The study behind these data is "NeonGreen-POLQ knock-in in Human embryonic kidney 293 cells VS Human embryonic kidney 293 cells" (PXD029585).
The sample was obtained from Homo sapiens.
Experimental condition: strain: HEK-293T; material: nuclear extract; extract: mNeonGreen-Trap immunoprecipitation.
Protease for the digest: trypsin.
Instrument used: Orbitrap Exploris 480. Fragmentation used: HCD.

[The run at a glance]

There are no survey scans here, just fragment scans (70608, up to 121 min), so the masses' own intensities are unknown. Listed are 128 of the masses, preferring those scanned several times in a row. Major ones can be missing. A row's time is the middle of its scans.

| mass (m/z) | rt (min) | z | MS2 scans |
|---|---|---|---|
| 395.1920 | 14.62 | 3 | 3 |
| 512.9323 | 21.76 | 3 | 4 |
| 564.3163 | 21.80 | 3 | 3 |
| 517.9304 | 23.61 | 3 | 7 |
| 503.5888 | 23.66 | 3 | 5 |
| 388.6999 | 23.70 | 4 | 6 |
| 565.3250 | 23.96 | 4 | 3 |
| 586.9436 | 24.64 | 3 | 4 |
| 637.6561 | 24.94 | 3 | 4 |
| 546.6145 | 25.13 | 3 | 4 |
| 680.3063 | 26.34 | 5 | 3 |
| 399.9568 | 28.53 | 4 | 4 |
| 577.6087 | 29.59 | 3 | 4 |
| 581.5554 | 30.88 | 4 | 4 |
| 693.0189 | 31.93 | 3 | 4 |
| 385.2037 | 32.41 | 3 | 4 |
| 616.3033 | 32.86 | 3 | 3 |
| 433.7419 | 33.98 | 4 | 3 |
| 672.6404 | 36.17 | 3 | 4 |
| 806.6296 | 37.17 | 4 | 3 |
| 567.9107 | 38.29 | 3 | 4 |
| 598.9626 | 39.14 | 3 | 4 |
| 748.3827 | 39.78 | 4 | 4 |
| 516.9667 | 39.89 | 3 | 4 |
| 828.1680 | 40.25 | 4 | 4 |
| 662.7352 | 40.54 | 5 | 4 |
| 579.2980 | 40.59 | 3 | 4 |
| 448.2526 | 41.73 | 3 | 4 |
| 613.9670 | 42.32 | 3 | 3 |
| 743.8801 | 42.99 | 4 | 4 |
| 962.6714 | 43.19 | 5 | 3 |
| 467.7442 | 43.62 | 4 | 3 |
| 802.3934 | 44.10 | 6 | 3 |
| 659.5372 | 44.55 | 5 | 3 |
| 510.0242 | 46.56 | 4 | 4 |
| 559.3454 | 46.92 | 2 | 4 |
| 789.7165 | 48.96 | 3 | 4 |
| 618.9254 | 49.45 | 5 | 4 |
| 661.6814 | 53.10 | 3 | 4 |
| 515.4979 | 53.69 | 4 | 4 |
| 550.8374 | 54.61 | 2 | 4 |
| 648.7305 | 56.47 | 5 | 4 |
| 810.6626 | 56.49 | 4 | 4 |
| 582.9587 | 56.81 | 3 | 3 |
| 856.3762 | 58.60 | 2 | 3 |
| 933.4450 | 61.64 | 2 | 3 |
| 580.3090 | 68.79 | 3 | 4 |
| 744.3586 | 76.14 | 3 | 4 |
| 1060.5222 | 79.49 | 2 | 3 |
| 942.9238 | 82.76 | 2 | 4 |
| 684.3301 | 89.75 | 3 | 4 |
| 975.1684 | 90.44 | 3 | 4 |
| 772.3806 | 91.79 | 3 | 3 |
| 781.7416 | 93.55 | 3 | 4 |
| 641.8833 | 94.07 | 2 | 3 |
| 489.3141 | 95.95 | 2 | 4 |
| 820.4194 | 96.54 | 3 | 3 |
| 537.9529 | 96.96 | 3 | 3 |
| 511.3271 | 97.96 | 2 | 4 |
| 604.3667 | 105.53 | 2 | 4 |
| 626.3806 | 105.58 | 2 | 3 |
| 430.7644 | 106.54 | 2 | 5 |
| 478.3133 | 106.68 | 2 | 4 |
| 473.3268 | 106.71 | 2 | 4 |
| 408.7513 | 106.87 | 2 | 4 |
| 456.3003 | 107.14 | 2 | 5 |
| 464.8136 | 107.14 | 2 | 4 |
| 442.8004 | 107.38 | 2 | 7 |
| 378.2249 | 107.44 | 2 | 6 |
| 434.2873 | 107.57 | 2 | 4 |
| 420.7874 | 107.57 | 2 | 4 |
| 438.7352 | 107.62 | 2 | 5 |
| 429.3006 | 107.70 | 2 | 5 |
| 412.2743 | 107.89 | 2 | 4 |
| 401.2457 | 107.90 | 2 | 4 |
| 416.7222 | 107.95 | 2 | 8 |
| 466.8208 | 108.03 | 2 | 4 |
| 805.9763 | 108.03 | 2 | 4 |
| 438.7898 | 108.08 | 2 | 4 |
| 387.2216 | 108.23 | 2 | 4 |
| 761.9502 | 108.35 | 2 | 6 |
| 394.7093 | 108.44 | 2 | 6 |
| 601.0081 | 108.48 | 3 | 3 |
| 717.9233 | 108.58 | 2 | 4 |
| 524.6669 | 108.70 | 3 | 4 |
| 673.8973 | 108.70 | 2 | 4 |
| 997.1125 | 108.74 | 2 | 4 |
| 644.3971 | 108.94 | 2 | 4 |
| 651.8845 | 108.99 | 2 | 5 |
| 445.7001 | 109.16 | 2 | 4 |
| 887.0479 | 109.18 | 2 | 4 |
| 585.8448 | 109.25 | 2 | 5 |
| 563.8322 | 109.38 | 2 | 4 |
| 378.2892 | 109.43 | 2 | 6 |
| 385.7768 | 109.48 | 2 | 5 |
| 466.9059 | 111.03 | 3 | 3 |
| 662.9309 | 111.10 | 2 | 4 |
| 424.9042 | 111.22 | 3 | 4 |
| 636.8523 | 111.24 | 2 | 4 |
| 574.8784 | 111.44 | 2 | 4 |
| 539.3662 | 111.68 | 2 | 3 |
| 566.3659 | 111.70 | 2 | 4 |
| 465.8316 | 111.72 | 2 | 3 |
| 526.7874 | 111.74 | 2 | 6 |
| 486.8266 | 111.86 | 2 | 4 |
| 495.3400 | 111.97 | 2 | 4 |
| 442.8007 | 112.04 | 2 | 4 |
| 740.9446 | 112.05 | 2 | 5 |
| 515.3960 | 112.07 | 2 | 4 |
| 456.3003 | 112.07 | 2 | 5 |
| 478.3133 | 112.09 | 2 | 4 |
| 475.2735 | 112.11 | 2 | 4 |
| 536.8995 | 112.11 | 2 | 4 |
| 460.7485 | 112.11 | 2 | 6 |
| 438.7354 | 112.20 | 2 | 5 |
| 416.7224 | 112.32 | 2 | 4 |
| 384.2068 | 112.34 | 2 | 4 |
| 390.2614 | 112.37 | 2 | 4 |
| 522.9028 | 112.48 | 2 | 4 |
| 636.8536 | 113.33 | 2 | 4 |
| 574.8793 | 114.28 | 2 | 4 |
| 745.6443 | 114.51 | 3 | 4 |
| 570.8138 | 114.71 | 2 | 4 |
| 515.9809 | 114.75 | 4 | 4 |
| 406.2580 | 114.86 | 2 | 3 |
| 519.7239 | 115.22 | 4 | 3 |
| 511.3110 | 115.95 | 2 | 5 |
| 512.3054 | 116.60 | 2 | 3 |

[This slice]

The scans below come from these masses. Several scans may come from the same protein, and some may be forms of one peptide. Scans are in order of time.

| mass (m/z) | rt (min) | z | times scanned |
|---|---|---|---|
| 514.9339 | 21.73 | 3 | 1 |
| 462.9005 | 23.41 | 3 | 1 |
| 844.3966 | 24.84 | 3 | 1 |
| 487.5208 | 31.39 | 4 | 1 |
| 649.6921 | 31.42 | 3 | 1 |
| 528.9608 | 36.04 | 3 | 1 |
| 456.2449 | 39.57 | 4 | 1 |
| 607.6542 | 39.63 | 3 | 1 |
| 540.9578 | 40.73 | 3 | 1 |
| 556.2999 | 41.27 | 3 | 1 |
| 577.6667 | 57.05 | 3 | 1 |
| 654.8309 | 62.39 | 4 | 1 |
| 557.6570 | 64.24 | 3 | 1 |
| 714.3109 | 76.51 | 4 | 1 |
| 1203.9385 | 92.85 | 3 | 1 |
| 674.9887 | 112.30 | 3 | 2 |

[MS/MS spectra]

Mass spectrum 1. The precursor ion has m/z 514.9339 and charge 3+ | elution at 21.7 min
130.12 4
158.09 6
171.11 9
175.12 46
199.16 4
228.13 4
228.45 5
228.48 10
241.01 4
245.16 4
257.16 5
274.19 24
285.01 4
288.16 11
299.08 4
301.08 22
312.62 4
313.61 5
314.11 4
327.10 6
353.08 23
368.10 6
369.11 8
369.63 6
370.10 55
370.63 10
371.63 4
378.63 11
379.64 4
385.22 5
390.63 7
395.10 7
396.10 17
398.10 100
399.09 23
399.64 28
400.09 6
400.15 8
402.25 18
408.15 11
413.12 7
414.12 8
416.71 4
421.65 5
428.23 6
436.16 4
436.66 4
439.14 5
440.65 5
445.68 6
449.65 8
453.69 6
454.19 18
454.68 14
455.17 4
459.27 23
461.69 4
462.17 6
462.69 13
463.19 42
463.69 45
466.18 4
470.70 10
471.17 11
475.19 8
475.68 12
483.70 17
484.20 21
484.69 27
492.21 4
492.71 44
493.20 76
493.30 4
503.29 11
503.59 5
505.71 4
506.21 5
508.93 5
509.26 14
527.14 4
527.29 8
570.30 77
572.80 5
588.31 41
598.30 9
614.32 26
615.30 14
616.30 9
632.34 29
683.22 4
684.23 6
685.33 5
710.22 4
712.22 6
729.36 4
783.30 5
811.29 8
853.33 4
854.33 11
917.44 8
Annotation: 158.09 [y1-NH3+], 175.12 [y1+], 288.16 [b4++], 416.71 [b7++], 508.93 [precursor-H2O+++], 509.26 [precursor-NH3+++], 572.80 [b10++], 685.33 [y12-NH3++]
Peptide: RFRDAGELAQHSR (strong, 90%)
From: Zinc finger protein 581 (ZNF581, Q9P0T4)

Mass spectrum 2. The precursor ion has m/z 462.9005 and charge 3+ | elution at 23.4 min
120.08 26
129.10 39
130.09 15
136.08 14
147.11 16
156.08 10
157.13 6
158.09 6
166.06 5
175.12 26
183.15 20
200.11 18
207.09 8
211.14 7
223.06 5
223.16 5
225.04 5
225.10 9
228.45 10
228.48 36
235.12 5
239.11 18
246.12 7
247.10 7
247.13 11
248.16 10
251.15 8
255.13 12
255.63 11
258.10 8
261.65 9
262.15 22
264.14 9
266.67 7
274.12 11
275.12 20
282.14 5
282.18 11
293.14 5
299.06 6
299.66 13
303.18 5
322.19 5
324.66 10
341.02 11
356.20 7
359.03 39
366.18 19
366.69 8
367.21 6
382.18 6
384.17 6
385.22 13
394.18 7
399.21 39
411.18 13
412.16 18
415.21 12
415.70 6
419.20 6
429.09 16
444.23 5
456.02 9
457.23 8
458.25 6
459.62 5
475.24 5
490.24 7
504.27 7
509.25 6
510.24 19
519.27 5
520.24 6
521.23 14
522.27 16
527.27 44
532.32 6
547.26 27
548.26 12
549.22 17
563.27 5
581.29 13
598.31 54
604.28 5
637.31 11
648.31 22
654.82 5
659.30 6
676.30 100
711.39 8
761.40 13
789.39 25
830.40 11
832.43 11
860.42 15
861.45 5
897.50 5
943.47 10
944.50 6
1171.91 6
Annotation: 120.08 [imm(F)], 158.09 [y1-NH3+], 175.12 [y1+], 200.11 [y3++], 207.09 [internal HS-H2O], 225.10 [internal HS], 255.13 [y4-H2O++], 255.63 [y4-NH3++], 262.15 [y2+], 264.14 [y4++], 299.66 [y5++], 356.20 [y6++], 382.18 [y3-NH3+], 399.21 [y3+], 490.24 [b4+], 509.25 [y4-H2O+], 510.24 [y4-NH3+], 527.27 [y4+], 547.26 [b5+], 563.27 [b10++], 581.29 [y5-NH3+], 598.31 [y5+], 648.31 [a6+], 676.30 [b6+], 711.39 [y6+], 789.39 [b7+], 832.43 [a8+], 860.42 [b8+]
Peptide: FRDAGELAQHSR (very strong, 99%)
From: Zinc finger protein 581 (ZNF581, Q9P0T4)

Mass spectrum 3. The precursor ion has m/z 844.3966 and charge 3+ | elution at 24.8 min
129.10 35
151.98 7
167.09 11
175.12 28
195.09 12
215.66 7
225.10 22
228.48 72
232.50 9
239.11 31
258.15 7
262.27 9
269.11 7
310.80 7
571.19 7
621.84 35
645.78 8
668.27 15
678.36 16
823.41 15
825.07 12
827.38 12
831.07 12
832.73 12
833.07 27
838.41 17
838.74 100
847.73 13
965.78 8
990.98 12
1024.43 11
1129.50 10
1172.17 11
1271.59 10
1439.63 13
Annotation: no assignments
Peptide: unassigned

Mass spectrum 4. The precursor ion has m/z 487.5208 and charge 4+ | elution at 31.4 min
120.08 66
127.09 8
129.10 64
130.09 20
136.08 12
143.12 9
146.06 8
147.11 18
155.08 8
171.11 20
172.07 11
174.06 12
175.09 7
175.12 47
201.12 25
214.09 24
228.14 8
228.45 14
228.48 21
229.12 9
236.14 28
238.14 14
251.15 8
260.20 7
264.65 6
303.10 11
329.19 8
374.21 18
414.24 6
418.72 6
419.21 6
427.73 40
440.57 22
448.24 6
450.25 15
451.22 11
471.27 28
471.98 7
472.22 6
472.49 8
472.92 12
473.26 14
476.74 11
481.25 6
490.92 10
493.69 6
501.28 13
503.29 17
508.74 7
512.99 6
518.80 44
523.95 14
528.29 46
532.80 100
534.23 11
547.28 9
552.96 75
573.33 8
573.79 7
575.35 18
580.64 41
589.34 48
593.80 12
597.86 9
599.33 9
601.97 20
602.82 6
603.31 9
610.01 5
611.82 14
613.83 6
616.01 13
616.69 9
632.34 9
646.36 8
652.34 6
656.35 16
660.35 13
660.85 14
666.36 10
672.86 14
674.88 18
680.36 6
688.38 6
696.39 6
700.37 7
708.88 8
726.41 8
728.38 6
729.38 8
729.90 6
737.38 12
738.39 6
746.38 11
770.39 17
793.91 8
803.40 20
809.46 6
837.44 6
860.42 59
Annotation: 172.07 [internal GGG], 175.12 [y1+], 236.14 [y5++], 264.65 [y6++], 329.19 [b3+], 374.21 [y4+], 418.72 [b9-H2O++], 427.73 [b9++], 450.25 [b14+++], 471.27 [y5+], 528.29 [y6+], 532.80 [b11++], 589.34 [b12++], 599.33 [y7+], 646.36 [b13++], 656.35 [y8+], 666.36 [b14-NH3++], 674.88 [b14++], 696.39 [b7+], 729.90 [b16-H2O++], 770.39 [y9+], 837.44 [b9-NH3+]
Peptide: RTARPGGGTPLLNGAGPGAAR (very strong, 99%)
From: H(+)/Cl(-) exchange transporter 7 (CLCN7, P51798)

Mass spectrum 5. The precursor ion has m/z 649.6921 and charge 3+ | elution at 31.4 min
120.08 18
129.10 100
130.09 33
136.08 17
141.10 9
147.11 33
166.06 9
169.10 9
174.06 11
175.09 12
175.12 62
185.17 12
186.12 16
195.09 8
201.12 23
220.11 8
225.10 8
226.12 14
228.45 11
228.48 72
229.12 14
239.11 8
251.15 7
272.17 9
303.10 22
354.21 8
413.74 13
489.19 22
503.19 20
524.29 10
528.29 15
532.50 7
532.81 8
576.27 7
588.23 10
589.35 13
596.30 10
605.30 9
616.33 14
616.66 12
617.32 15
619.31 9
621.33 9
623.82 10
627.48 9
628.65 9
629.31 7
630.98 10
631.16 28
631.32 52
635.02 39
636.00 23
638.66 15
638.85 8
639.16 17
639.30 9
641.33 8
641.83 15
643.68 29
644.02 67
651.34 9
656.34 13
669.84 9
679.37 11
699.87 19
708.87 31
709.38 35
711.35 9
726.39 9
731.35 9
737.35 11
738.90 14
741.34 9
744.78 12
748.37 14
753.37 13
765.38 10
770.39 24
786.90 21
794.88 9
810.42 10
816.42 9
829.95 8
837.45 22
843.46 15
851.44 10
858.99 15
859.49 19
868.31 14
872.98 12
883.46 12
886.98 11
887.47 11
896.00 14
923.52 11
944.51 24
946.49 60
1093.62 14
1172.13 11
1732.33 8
Same neutral mass as scan 4, at another charge and at about the same time. Recurring here: scan 4's b11++, b12++, y1+, y6+, y8+ and y9+.
Annotation: 175.12 [y1+], 524.29 [b11-NH3++], 528.29 [y6+], 532.81 [b11++], 589.35 [b12++], 643.68 [precursor-H2O+++], 644.02 [precursor-NH3+++], 656.34 [y8+], 679.37 [b7-NH3+], 738.90 [b16++], 753.37 [y9-NH3+], 770.39 [y9+], 886.98 [b20++], 887.47 [y20-NH3++], 896.00 [y20++], 1093.62 [y12+]
Peptide: RTARPGGGTPLLNGAGPGAAR (strong, 90%)
From: H(+)/Cl(-) exchange transporter 7 (CLCN7, P51798)

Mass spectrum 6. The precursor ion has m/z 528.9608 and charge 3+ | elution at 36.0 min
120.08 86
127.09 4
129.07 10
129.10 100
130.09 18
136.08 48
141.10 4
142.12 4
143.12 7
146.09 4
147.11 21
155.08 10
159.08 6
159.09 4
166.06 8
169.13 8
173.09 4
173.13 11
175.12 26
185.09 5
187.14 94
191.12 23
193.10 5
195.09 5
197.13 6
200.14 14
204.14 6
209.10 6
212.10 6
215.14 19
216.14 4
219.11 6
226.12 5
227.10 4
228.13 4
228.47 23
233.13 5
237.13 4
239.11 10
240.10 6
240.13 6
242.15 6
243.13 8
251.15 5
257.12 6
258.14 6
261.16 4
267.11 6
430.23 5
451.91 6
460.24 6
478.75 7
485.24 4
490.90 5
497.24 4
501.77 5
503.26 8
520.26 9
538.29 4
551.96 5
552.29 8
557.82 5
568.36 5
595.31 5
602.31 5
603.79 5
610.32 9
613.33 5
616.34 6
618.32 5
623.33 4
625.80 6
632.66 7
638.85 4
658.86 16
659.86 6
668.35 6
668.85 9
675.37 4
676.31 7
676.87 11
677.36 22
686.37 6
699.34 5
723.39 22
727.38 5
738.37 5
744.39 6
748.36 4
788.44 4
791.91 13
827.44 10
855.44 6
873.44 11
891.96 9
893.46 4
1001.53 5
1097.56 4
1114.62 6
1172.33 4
Annotation: 129.10 [y1-H2O+], 130.09 [y1-NH3+], 147.11 [y1+], 187.14 [a2+], 197.13 [b2-H2O+], 215.14 [b2+], 258.14 [y2-NH3+], 485.24 [internal EQLN], 503.26 [y4+], 557.82 [y9++], 613.33 [y10-NH3++], 616.34 [y5+], 676.87 [y11-H2O++], 677.36 [y11-NH3++], 727.38 [y6-NH3+], 744.39 [y6+], 855.44 [y7-H2O+], 873.44 [y7+], 1001.53 [y8+], 1114.62 [y9+]
Peptide: TIQQLKEQLNNQK (very strong, 99%)
From: Kinesin-like protein KIF20B (KIF20B, Q96Q89)

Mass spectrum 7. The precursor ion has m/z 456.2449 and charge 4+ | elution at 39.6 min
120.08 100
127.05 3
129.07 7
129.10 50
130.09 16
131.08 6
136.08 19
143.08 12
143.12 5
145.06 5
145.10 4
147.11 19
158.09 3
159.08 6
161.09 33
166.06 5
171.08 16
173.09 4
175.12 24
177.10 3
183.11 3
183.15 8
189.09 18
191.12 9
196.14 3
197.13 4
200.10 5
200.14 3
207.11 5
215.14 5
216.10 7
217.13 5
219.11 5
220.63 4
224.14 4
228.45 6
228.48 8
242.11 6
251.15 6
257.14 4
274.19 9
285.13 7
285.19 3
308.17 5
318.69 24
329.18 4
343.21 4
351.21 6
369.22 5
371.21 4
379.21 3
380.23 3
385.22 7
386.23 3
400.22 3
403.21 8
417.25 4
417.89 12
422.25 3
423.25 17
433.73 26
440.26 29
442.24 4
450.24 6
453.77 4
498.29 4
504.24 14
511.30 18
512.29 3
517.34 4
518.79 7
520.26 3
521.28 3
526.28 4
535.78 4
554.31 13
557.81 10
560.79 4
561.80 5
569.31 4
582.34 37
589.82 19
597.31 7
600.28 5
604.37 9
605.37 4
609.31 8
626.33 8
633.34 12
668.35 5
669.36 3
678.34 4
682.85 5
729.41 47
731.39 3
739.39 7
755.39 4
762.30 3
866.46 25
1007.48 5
Annotation: 120.08 [imm(F)], 129.10 [y1-H2O+], 130.09 [y1-NH3+], 147.11 [y1+], 216.10 [b2+], 329.18 [b3+], 403.21 [y7++], 504.24 [y9++], 560.79 [y10++], 609.31 [y11++], 682.85 [y12++], 1007.48 [y9+]
Peptide: TNLKFPISDDRNSSVK via the M+1 peak (strong, 95%)
From: Kinesin-like protein KIF20B (KIF20B, Q96Q89)

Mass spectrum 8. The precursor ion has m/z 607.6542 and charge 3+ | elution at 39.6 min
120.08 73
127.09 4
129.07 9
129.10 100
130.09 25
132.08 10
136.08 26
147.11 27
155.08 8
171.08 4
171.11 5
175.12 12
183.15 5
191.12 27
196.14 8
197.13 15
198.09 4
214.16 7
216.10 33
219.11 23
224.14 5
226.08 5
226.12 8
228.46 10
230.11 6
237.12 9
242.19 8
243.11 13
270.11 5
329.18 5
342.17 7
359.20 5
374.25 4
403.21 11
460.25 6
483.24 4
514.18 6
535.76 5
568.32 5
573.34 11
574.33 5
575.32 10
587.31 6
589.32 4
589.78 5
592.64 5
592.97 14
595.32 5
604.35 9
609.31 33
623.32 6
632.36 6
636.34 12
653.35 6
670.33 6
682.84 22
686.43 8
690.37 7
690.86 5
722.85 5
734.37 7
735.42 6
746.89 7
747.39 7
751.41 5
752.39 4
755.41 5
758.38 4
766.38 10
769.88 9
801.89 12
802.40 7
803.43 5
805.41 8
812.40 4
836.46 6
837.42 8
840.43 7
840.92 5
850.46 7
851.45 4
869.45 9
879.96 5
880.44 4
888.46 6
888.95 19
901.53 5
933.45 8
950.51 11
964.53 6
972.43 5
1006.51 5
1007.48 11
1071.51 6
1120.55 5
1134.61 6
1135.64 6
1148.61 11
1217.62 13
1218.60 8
Annotation: 120.08 [imm(F)], 129.10 [y1-H2O+], 130.09 [y1-NH3+], 147.11 [y1+], 198.09 [b2-H2O+], 216.10 [b2+], 329.18 [b3+], 403.21 [y7++], 604.35 [b5+], 609.31 [y11++], 682.84 [y12++], 746.89 [y13++], 747.39 [y13++ 13C], 803.43 [y14++], 805.41 [y7+], 851.45 [y15-H2O++], 1007.48 [y9+], 1120.55 [y10+], 1217.62 [y11+]
Peptide: TNLKFPISDDRNSSVK (very strong, 99%)
From: Kinesin-like protein KIF20B (KIF20B, Q96Q89)
Probable second peptide in the scan: NQVAM[Oxidation]NPTNTVFDAKR, charge 3, m/z 607.97; its peaks: 175.12 [y1+], 243.11 [b2+], 342.17 [b3+], 374.25 [y3+], 636.34 [y5+], 735.42 [y6+], 950.51 [y8+], 1148.61 [y10+]

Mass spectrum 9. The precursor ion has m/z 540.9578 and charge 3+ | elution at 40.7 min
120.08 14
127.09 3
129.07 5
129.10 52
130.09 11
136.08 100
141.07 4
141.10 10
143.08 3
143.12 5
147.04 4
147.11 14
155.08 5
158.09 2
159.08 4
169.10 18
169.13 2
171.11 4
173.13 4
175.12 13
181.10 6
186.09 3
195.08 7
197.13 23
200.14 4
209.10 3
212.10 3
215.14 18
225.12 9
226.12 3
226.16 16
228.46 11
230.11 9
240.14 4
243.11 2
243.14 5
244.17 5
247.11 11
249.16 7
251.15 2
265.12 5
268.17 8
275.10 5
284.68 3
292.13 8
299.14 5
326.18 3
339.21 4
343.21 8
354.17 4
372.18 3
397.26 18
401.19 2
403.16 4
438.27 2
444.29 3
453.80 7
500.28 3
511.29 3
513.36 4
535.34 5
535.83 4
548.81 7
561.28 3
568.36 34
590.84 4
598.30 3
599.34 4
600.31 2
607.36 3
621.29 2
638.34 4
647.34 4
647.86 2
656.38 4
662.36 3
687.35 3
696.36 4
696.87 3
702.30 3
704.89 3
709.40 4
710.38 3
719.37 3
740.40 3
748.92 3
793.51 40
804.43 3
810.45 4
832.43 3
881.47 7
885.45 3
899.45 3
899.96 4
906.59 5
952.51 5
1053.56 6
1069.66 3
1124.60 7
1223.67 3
Annotation: 129.10 [y1-H2O+], 130.09 [y1-NH3+], 136.08 [imm(Y)], 147.11 [y1+], 212.10 [b2-H2O+], 230.11 [b2+], 268.17 [internal PAV], 339.21 [internal PAVA], 438.27 [y3+], 511.29 [internal PAVATA], 638.34 [y5+], 647.34 [b14-H2O++], 647.86 [y13++], 709.40 [y6+], 740.40 [b8+], 810.45 [y7+], 881.47 [y8+], 952.51 [y9+], 1053.56 [y10+], 1124.60 [y11+], 1223.67 [y12+]
Peptide: TQPAVATAATAAEKYK (very strong, 99%)
From: Methyl-CpG-binding protein 2 (MECP2, P51608)

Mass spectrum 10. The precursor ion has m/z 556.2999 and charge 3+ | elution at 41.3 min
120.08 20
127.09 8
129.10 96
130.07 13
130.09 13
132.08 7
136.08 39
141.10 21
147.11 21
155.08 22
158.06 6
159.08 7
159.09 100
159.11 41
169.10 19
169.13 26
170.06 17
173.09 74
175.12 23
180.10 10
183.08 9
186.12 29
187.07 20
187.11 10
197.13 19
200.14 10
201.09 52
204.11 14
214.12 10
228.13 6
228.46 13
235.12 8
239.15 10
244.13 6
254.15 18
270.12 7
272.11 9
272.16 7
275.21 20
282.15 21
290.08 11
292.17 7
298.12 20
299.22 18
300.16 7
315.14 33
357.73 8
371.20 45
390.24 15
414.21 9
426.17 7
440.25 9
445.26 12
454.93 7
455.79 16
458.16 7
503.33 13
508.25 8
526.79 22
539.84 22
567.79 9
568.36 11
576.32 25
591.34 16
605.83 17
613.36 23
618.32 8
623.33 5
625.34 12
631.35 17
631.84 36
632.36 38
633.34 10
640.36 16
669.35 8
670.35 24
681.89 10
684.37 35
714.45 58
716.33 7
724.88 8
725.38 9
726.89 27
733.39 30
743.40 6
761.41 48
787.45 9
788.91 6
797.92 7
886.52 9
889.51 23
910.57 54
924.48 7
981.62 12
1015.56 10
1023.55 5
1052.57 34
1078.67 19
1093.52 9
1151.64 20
Annotation: 129.10 [y1-H2O+], 130.09 [y1-NH3+], 147.11 [y1+], 173.09 [a2+], 183.08 [b2-H2O+], 187.11 [y3-NH3++], 201.09 [b2+], 244.13 [internal SVG], 272.11 [internal CPA], 272.16 [a3+], 275.21 [y2+], 282.15 [b3-H2O+], 290.08 [internal GEC], 300.16 [b3+], 357.73 [y6++], 440.25 [internal PVKD], 455.79 [y8++], 539.84 [y10++], 591.34 [y11++], 684.37 [y13++], 714.45 [y6+], 725.38 [y14-NH3++], 910.57 [y8+], 981.62 [y9+], 1078.67 [y10+]
Peptide: [Acetyl]-ASVGECPAPVPVKDKK (very strong, 99%)
From: ATP synthase F(0) complex subunit f, mitochondrial (ATP5MF, P56134)

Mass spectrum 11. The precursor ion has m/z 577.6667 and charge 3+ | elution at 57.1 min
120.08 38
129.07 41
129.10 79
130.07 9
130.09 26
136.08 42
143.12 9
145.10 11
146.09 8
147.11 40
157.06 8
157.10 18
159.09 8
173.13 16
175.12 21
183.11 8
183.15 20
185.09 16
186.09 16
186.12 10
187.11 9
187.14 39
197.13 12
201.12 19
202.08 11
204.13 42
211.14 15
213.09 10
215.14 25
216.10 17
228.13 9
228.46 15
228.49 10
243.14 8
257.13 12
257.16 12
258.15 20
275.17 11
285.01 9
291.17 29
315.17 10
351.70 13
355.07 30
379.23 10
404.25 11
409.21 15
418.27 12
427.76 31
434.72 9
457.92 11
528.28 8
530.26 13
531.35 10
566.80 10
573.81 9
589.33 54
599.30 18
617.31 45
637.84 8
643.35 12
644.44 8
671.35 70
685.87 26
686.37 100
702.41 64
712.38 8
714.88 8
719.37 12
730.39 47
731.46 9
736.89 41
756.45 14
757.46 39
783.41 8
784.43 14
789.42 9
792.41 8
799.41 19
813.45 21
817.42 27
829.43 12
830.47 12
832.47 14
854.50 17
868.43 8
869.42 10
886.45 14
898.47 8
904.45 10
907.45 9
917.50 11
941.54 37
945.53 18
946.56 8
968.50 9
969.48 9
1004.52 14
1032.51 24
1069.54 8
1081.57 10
Annotation: 129.10 [y1-H2O+], 130.09 [y1-NH3+], 147.11 [y1+], 186.12 [y2-H2O+], 187.11 [y2-NH3+], 201.12 [y4-NH3++], 204.13 [y2+], 418.27 [y4+], 531.35 [y5+], 644.44 [y6+], 671.35 [b6+], 731.46 [y7+], 784.43 [b7+], 898.47 [b8+], 946.56 [y9+], 1069.54 [b10-NH3+]
Peptide: LRETGNINTSLLTLGK via the M+1 peak (strong, 90%)
From: Kinesin-like protein KIF20B (KIF20B, Q96Q89)

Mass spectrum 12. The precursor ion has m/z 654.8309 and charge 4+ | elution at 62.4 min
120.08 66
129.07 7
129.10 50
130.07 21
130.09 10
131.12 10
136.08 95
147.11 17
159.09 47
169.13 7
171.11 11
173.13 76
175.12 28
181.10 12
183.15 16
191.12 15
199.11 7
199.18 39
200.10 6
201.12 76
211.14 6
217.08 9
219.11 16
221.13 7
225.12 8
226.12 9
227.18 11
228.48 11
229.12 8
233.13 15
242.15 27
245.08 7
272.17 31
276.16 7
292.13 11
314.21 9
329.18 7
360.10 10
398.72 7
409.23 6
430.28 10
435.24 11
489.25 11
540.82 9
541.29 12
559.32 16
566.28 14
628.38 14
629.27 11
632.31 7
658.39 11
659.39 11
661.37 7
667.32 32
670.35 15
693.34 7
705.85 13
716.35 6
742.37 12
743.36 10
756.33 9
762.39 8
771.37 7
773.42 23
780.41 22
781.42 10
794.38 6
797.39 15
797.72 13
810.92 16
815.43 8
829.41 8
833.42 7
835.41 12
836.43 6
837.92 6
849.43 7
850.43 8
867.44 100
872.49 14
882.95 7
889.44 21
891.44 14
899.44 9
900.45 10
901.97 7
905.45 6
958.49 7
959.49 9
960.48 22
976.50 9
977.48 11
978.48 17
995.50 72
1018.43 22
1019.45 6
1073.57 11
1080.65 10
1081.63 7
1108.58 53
Annotation: 120.08 [imm(F)], 129.10 [y1-H2O+], 130.09 [y1-NH3+], 147.11 [y1+], 199.18 [a2+], 227.18 [b2+], 276.16 [y2+], 314.21 [a3+], 742.37 [y6+], 797.39 [y20+++], 829.41 [y14-NH3++], 837.92 [y14++], 889.44 [y7+], 901.97 [y15++], 959.49 [y16++], 960.48 [y8+]
Peptide: LLDEDLDKTLEENKAFISHEEK (strong, 90%)
From: Kinesin-like protein KIF20B (KIF20B, Q96Q89)
Probable second peptide in the scan: TVIQSLTMYPR, charge 2, m/z 654.85; its peaks: 175.12 [y1+], 201.12 [b2+], 272.17 [y2+], 435.24 [y3+], 566.28 [y4+], 667.32 [y5+], 780.41 [y6+], 867.44 [y7+], 995.50 [y8+], 1108.58 [y9+]

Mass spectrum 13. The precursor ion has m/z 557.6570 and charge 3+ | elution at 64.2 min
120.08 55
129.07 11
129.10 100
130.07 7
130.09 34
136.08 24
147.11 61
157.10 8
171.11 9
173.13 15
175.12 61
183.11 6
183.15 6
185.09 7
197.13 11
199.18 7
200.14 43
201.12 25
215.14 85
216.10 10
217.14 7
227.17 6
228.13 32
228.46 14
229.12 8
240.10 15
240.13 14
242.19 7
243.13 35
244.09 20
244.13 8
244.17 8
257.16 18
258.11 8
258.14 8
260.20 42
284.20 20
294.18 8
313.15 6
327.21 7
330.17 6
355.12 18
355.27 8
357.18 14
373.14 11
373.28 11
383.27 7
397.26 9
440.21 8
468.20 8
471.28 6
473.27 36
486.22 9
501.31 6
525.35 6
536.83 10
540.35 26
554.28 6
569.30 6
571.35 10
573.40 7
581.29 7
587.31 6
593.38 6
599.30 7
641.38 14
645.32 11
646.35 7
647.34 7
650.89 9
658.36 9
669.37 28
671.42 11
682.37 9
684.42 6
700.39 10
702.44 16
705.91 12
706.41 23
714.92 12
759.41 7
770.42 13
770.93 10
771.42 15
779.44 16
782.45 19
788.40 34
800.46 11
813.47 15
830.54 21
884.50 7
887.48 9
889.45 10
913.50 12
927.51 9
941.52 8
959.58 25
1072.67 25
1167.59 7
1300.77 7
Annotation: 129.10 [y1-H2O+], 130.09 [y1-NH3+], 147.11 [y1+], 215.14 [a2+], 242.19 [y2-H2O+], 243.13 [b2+], 260.20 [y2+], 330.17 [internal ESI], 355.12 [internal EQD-H2O], 355.27 [y3-H2O+], 357.18 [internal QDI], 373.14 [internal EQD], 373.28 [y3+], 468.20 [b4-H2O+], 486.22 [b4+], 536.83 [y9++], 573.40 [y5+], 581.29 [b5-H2O+], 593.38 [y10++], 599.30 [b5+], 650.89 [y11++], 702.44 [y6+], 705.91 [y12-H2O++], 706.41 [y12-NH3++], 714.92 [y12++], 770.93 [y13-NH3++], 779.44 [y13++], 830.54 [y7+], 959.58 [y8+], 1167.59 [b10-H2O+], 1300.77 [y11+]
Peptide: LEQDILEKESIILK (very strong, 99%)
From: Kinesin-like protein KIF20B (KIF20B, Q96Q89)

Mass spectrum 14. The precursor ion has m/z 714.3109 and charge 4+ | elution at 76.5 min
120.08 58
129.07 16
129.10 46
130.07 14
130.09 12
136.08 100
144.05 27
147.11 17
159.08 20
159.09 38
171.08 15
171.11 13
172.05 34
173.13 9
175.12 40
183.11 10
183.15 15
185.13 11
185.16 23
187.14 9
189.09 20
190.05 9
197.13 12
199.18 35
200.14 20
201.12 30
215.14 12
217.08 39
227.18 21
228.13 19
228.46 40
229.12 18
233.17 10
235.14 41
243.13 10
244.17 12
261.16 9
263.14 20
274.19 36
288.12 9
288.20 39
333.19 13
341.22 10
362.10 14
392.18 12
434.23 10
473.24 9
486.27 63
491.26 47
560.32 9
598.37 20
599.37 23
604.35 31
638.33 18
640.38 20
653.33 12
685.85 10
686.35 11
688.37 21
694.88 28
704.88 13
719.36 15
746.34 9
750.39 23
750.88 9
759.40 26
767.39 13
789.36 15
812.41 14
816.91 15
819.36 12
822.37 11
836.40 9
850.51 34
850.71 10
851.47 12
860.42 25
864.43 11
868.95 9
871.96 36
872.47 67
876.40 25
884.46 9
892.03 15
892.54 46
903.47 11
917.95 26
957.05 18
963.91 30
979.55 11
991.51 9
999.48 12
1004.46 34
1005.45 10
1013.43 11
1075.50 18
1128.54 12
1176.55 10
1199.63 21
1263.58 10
Annotation: no assignments
Peptide: no peptide assigned

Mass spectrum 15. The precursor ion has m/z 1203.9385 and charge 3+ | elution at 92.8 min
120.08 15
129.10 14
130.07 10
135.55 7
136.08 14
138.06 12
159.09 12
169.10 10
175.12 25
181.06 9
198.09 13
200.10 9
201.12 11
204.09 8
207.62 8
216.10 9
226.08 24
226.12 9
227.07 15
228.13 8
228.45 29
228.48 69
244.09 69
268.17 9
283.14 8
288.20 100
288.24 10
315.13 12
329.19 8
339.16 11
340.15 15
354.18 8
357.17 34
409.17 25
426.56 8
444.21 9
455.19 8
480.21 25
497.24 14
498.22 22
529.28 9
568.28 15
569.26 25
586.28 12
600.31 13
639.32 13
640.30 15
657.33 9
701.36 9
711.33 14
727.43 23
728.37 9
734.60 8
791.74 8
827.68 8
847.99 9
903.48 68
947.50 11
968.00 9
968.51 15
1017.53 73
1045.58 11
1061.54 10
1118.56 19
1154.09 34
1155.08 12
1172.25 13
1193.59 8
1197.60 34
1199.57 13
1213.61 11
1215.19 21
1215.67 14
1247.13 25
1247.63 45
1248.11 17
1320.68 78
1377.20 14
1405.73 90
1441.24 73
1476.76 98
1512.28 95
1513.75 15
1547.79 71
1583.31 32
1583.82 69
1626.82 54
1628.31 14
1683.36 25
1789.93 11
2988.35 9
Annotation: 120.08 [imm(F)], 159.09 [imm(W)], 169.10 [internal PA], 175.12 [y1+], 200.10 [internal AAG], 201.12 [internal LS], 216.10 [a2+], 226.08 [b2-H2O+], 227.07 [b2-NH3+], 244.09 [b2+], 288.20 [y2+], 329.19 [a3+], 339.16 [b3-H2O+], 340.15 [b3-NH3+], 357.17 [b3+], 444.21 [b4+], 497.24 [b5-H2O+], 498.22 [b5-NH3+], 568.28 [b6-H2O+], 569.26 [b6-NH3+], 586.28 [b6+], 639.32 [b7-H2O+], 640.30 [b7-NH3+], 657.33 [b7+], 711.33 [b8-NH3+], 727.43 [y6+], 728.37 [b8+], 903.48 [y17++], 968.00 [y18++], 968.51 [y18++ 13C], 1017.53 [y19++], 1118.56 [y21++], 1154.09 [y22++], 1197.60 [precursor-H2O+++], 1247.13 [y23++], 1247.63 [y23++ 13C], 1320.68 [y24++], 1377.20 [y25++], 1405.73 [y26++], 1441.24 [y27++], 1476.76 [y28++], 1512.28 [y29++], 1547.79 [y30++], 1583.31 [y31++], 1583.82 [y31++ 13C], 1626.82 [y32++], 1683.36 [y33++]
Peptide: QDLSAAAAAGIFWASDVEPSPLNLSSGPEPARDIR via the M+1 peak (very strong, 99%)
From: Isoform 3 of Protein Wiz (WIZ, O95785-3)

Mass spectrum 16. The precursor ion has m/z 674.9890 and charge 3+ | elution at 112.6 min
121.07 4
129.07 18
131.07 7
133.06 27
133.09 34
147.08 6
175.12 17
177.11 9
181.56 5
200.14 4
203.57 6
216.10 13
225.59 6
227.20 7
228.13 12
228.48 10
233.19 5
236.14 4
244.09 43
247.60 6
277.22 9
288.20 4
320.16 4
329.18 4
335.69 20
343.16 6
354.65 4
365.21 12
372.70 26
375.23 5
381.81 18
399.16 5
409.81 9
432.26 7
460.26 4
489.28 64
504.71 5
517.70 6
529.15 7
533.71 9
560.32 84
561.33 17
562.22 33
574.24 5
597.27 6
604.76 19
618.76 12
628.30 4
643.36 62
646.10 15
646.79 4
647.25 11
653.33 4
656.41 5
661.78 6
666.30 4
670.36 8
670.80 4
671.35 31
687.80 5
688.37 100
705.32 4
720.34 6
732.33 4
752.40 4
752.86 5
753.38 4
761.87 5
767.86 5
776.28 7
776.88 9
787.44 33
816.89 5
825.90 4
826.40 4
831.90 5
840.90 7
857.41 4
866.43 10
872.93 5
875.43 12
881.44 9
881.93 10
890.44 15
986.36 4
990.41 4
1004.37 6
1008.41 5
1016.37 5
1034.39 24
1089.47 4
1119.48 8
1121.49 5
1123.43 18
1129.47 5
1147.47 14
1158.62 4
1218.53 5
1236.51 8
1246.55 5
Annotation: no assignments
Peptide: unknown

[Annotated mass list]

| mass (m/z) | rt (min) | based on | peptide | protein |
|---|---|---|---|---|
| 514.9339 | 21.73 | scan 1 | RFRDAGELAQHSR | ZNF581 |
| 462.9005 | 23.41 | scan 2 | FRDAGELAQHSR | ZNF581 |
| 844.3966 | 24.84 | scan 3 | unlabelled | - |
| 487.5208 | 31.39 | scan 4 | RTARPGGGTPLLNGAGPGAAR | CLCN7 |
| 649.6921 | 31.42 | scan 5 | RTARPGGGTPLLNGAGPGAAR | CLCN7 |
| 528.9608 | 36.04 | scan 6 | TIQQLKEQLNNQK | KIF20B |
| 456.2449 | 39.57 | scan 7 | TNLKFPISDDRNSSVK via the M+1 peak | KIF20B |
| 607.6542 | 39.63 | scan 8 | TNLKFPISDDRNSSVK | KIF20B |
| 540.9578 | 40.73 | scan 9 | TQPAVATAATAAEKYK | MECP2 |
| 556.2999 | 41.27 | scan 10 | [Acetyl]-ASVGECPAPVPVKDKK | ATP5MF |
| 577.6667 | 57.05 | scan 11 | LRETGNINTSLLTLGK via the M+1 peak | KIF20B |
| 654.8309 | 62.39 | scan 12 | LLDEDLDKTLEENKAFISHEEK | KIF20B |
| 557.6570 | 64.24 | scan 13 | LEQDILEKESIILK | KIF20B |
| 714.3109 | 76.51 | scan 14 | unlabelled | - |
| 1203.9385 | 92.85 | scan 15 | QDLSAAAAAGIFWASDVEPSPLNLSSGPEPARDIR via the M+1 peak | WIZ |
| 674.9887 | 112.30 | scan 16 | unlabelled | - |

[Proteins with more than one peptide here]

- Scans 1 and 2: 2 peptides of Zinc finger protein 581 (ZNF581, Q9P0T4). These scans cover residues 153-165 of its 197 residues.
- Scans 6, 7, 8, 11, 12 and 13: 5 peptides of Kinesin-like protein KIF20B (KIF20B, Q96Q89). These scans cover residues 397-412, 552-573, 1183-1196, 1340-1352 and 1678-1693 of its 1820 residues.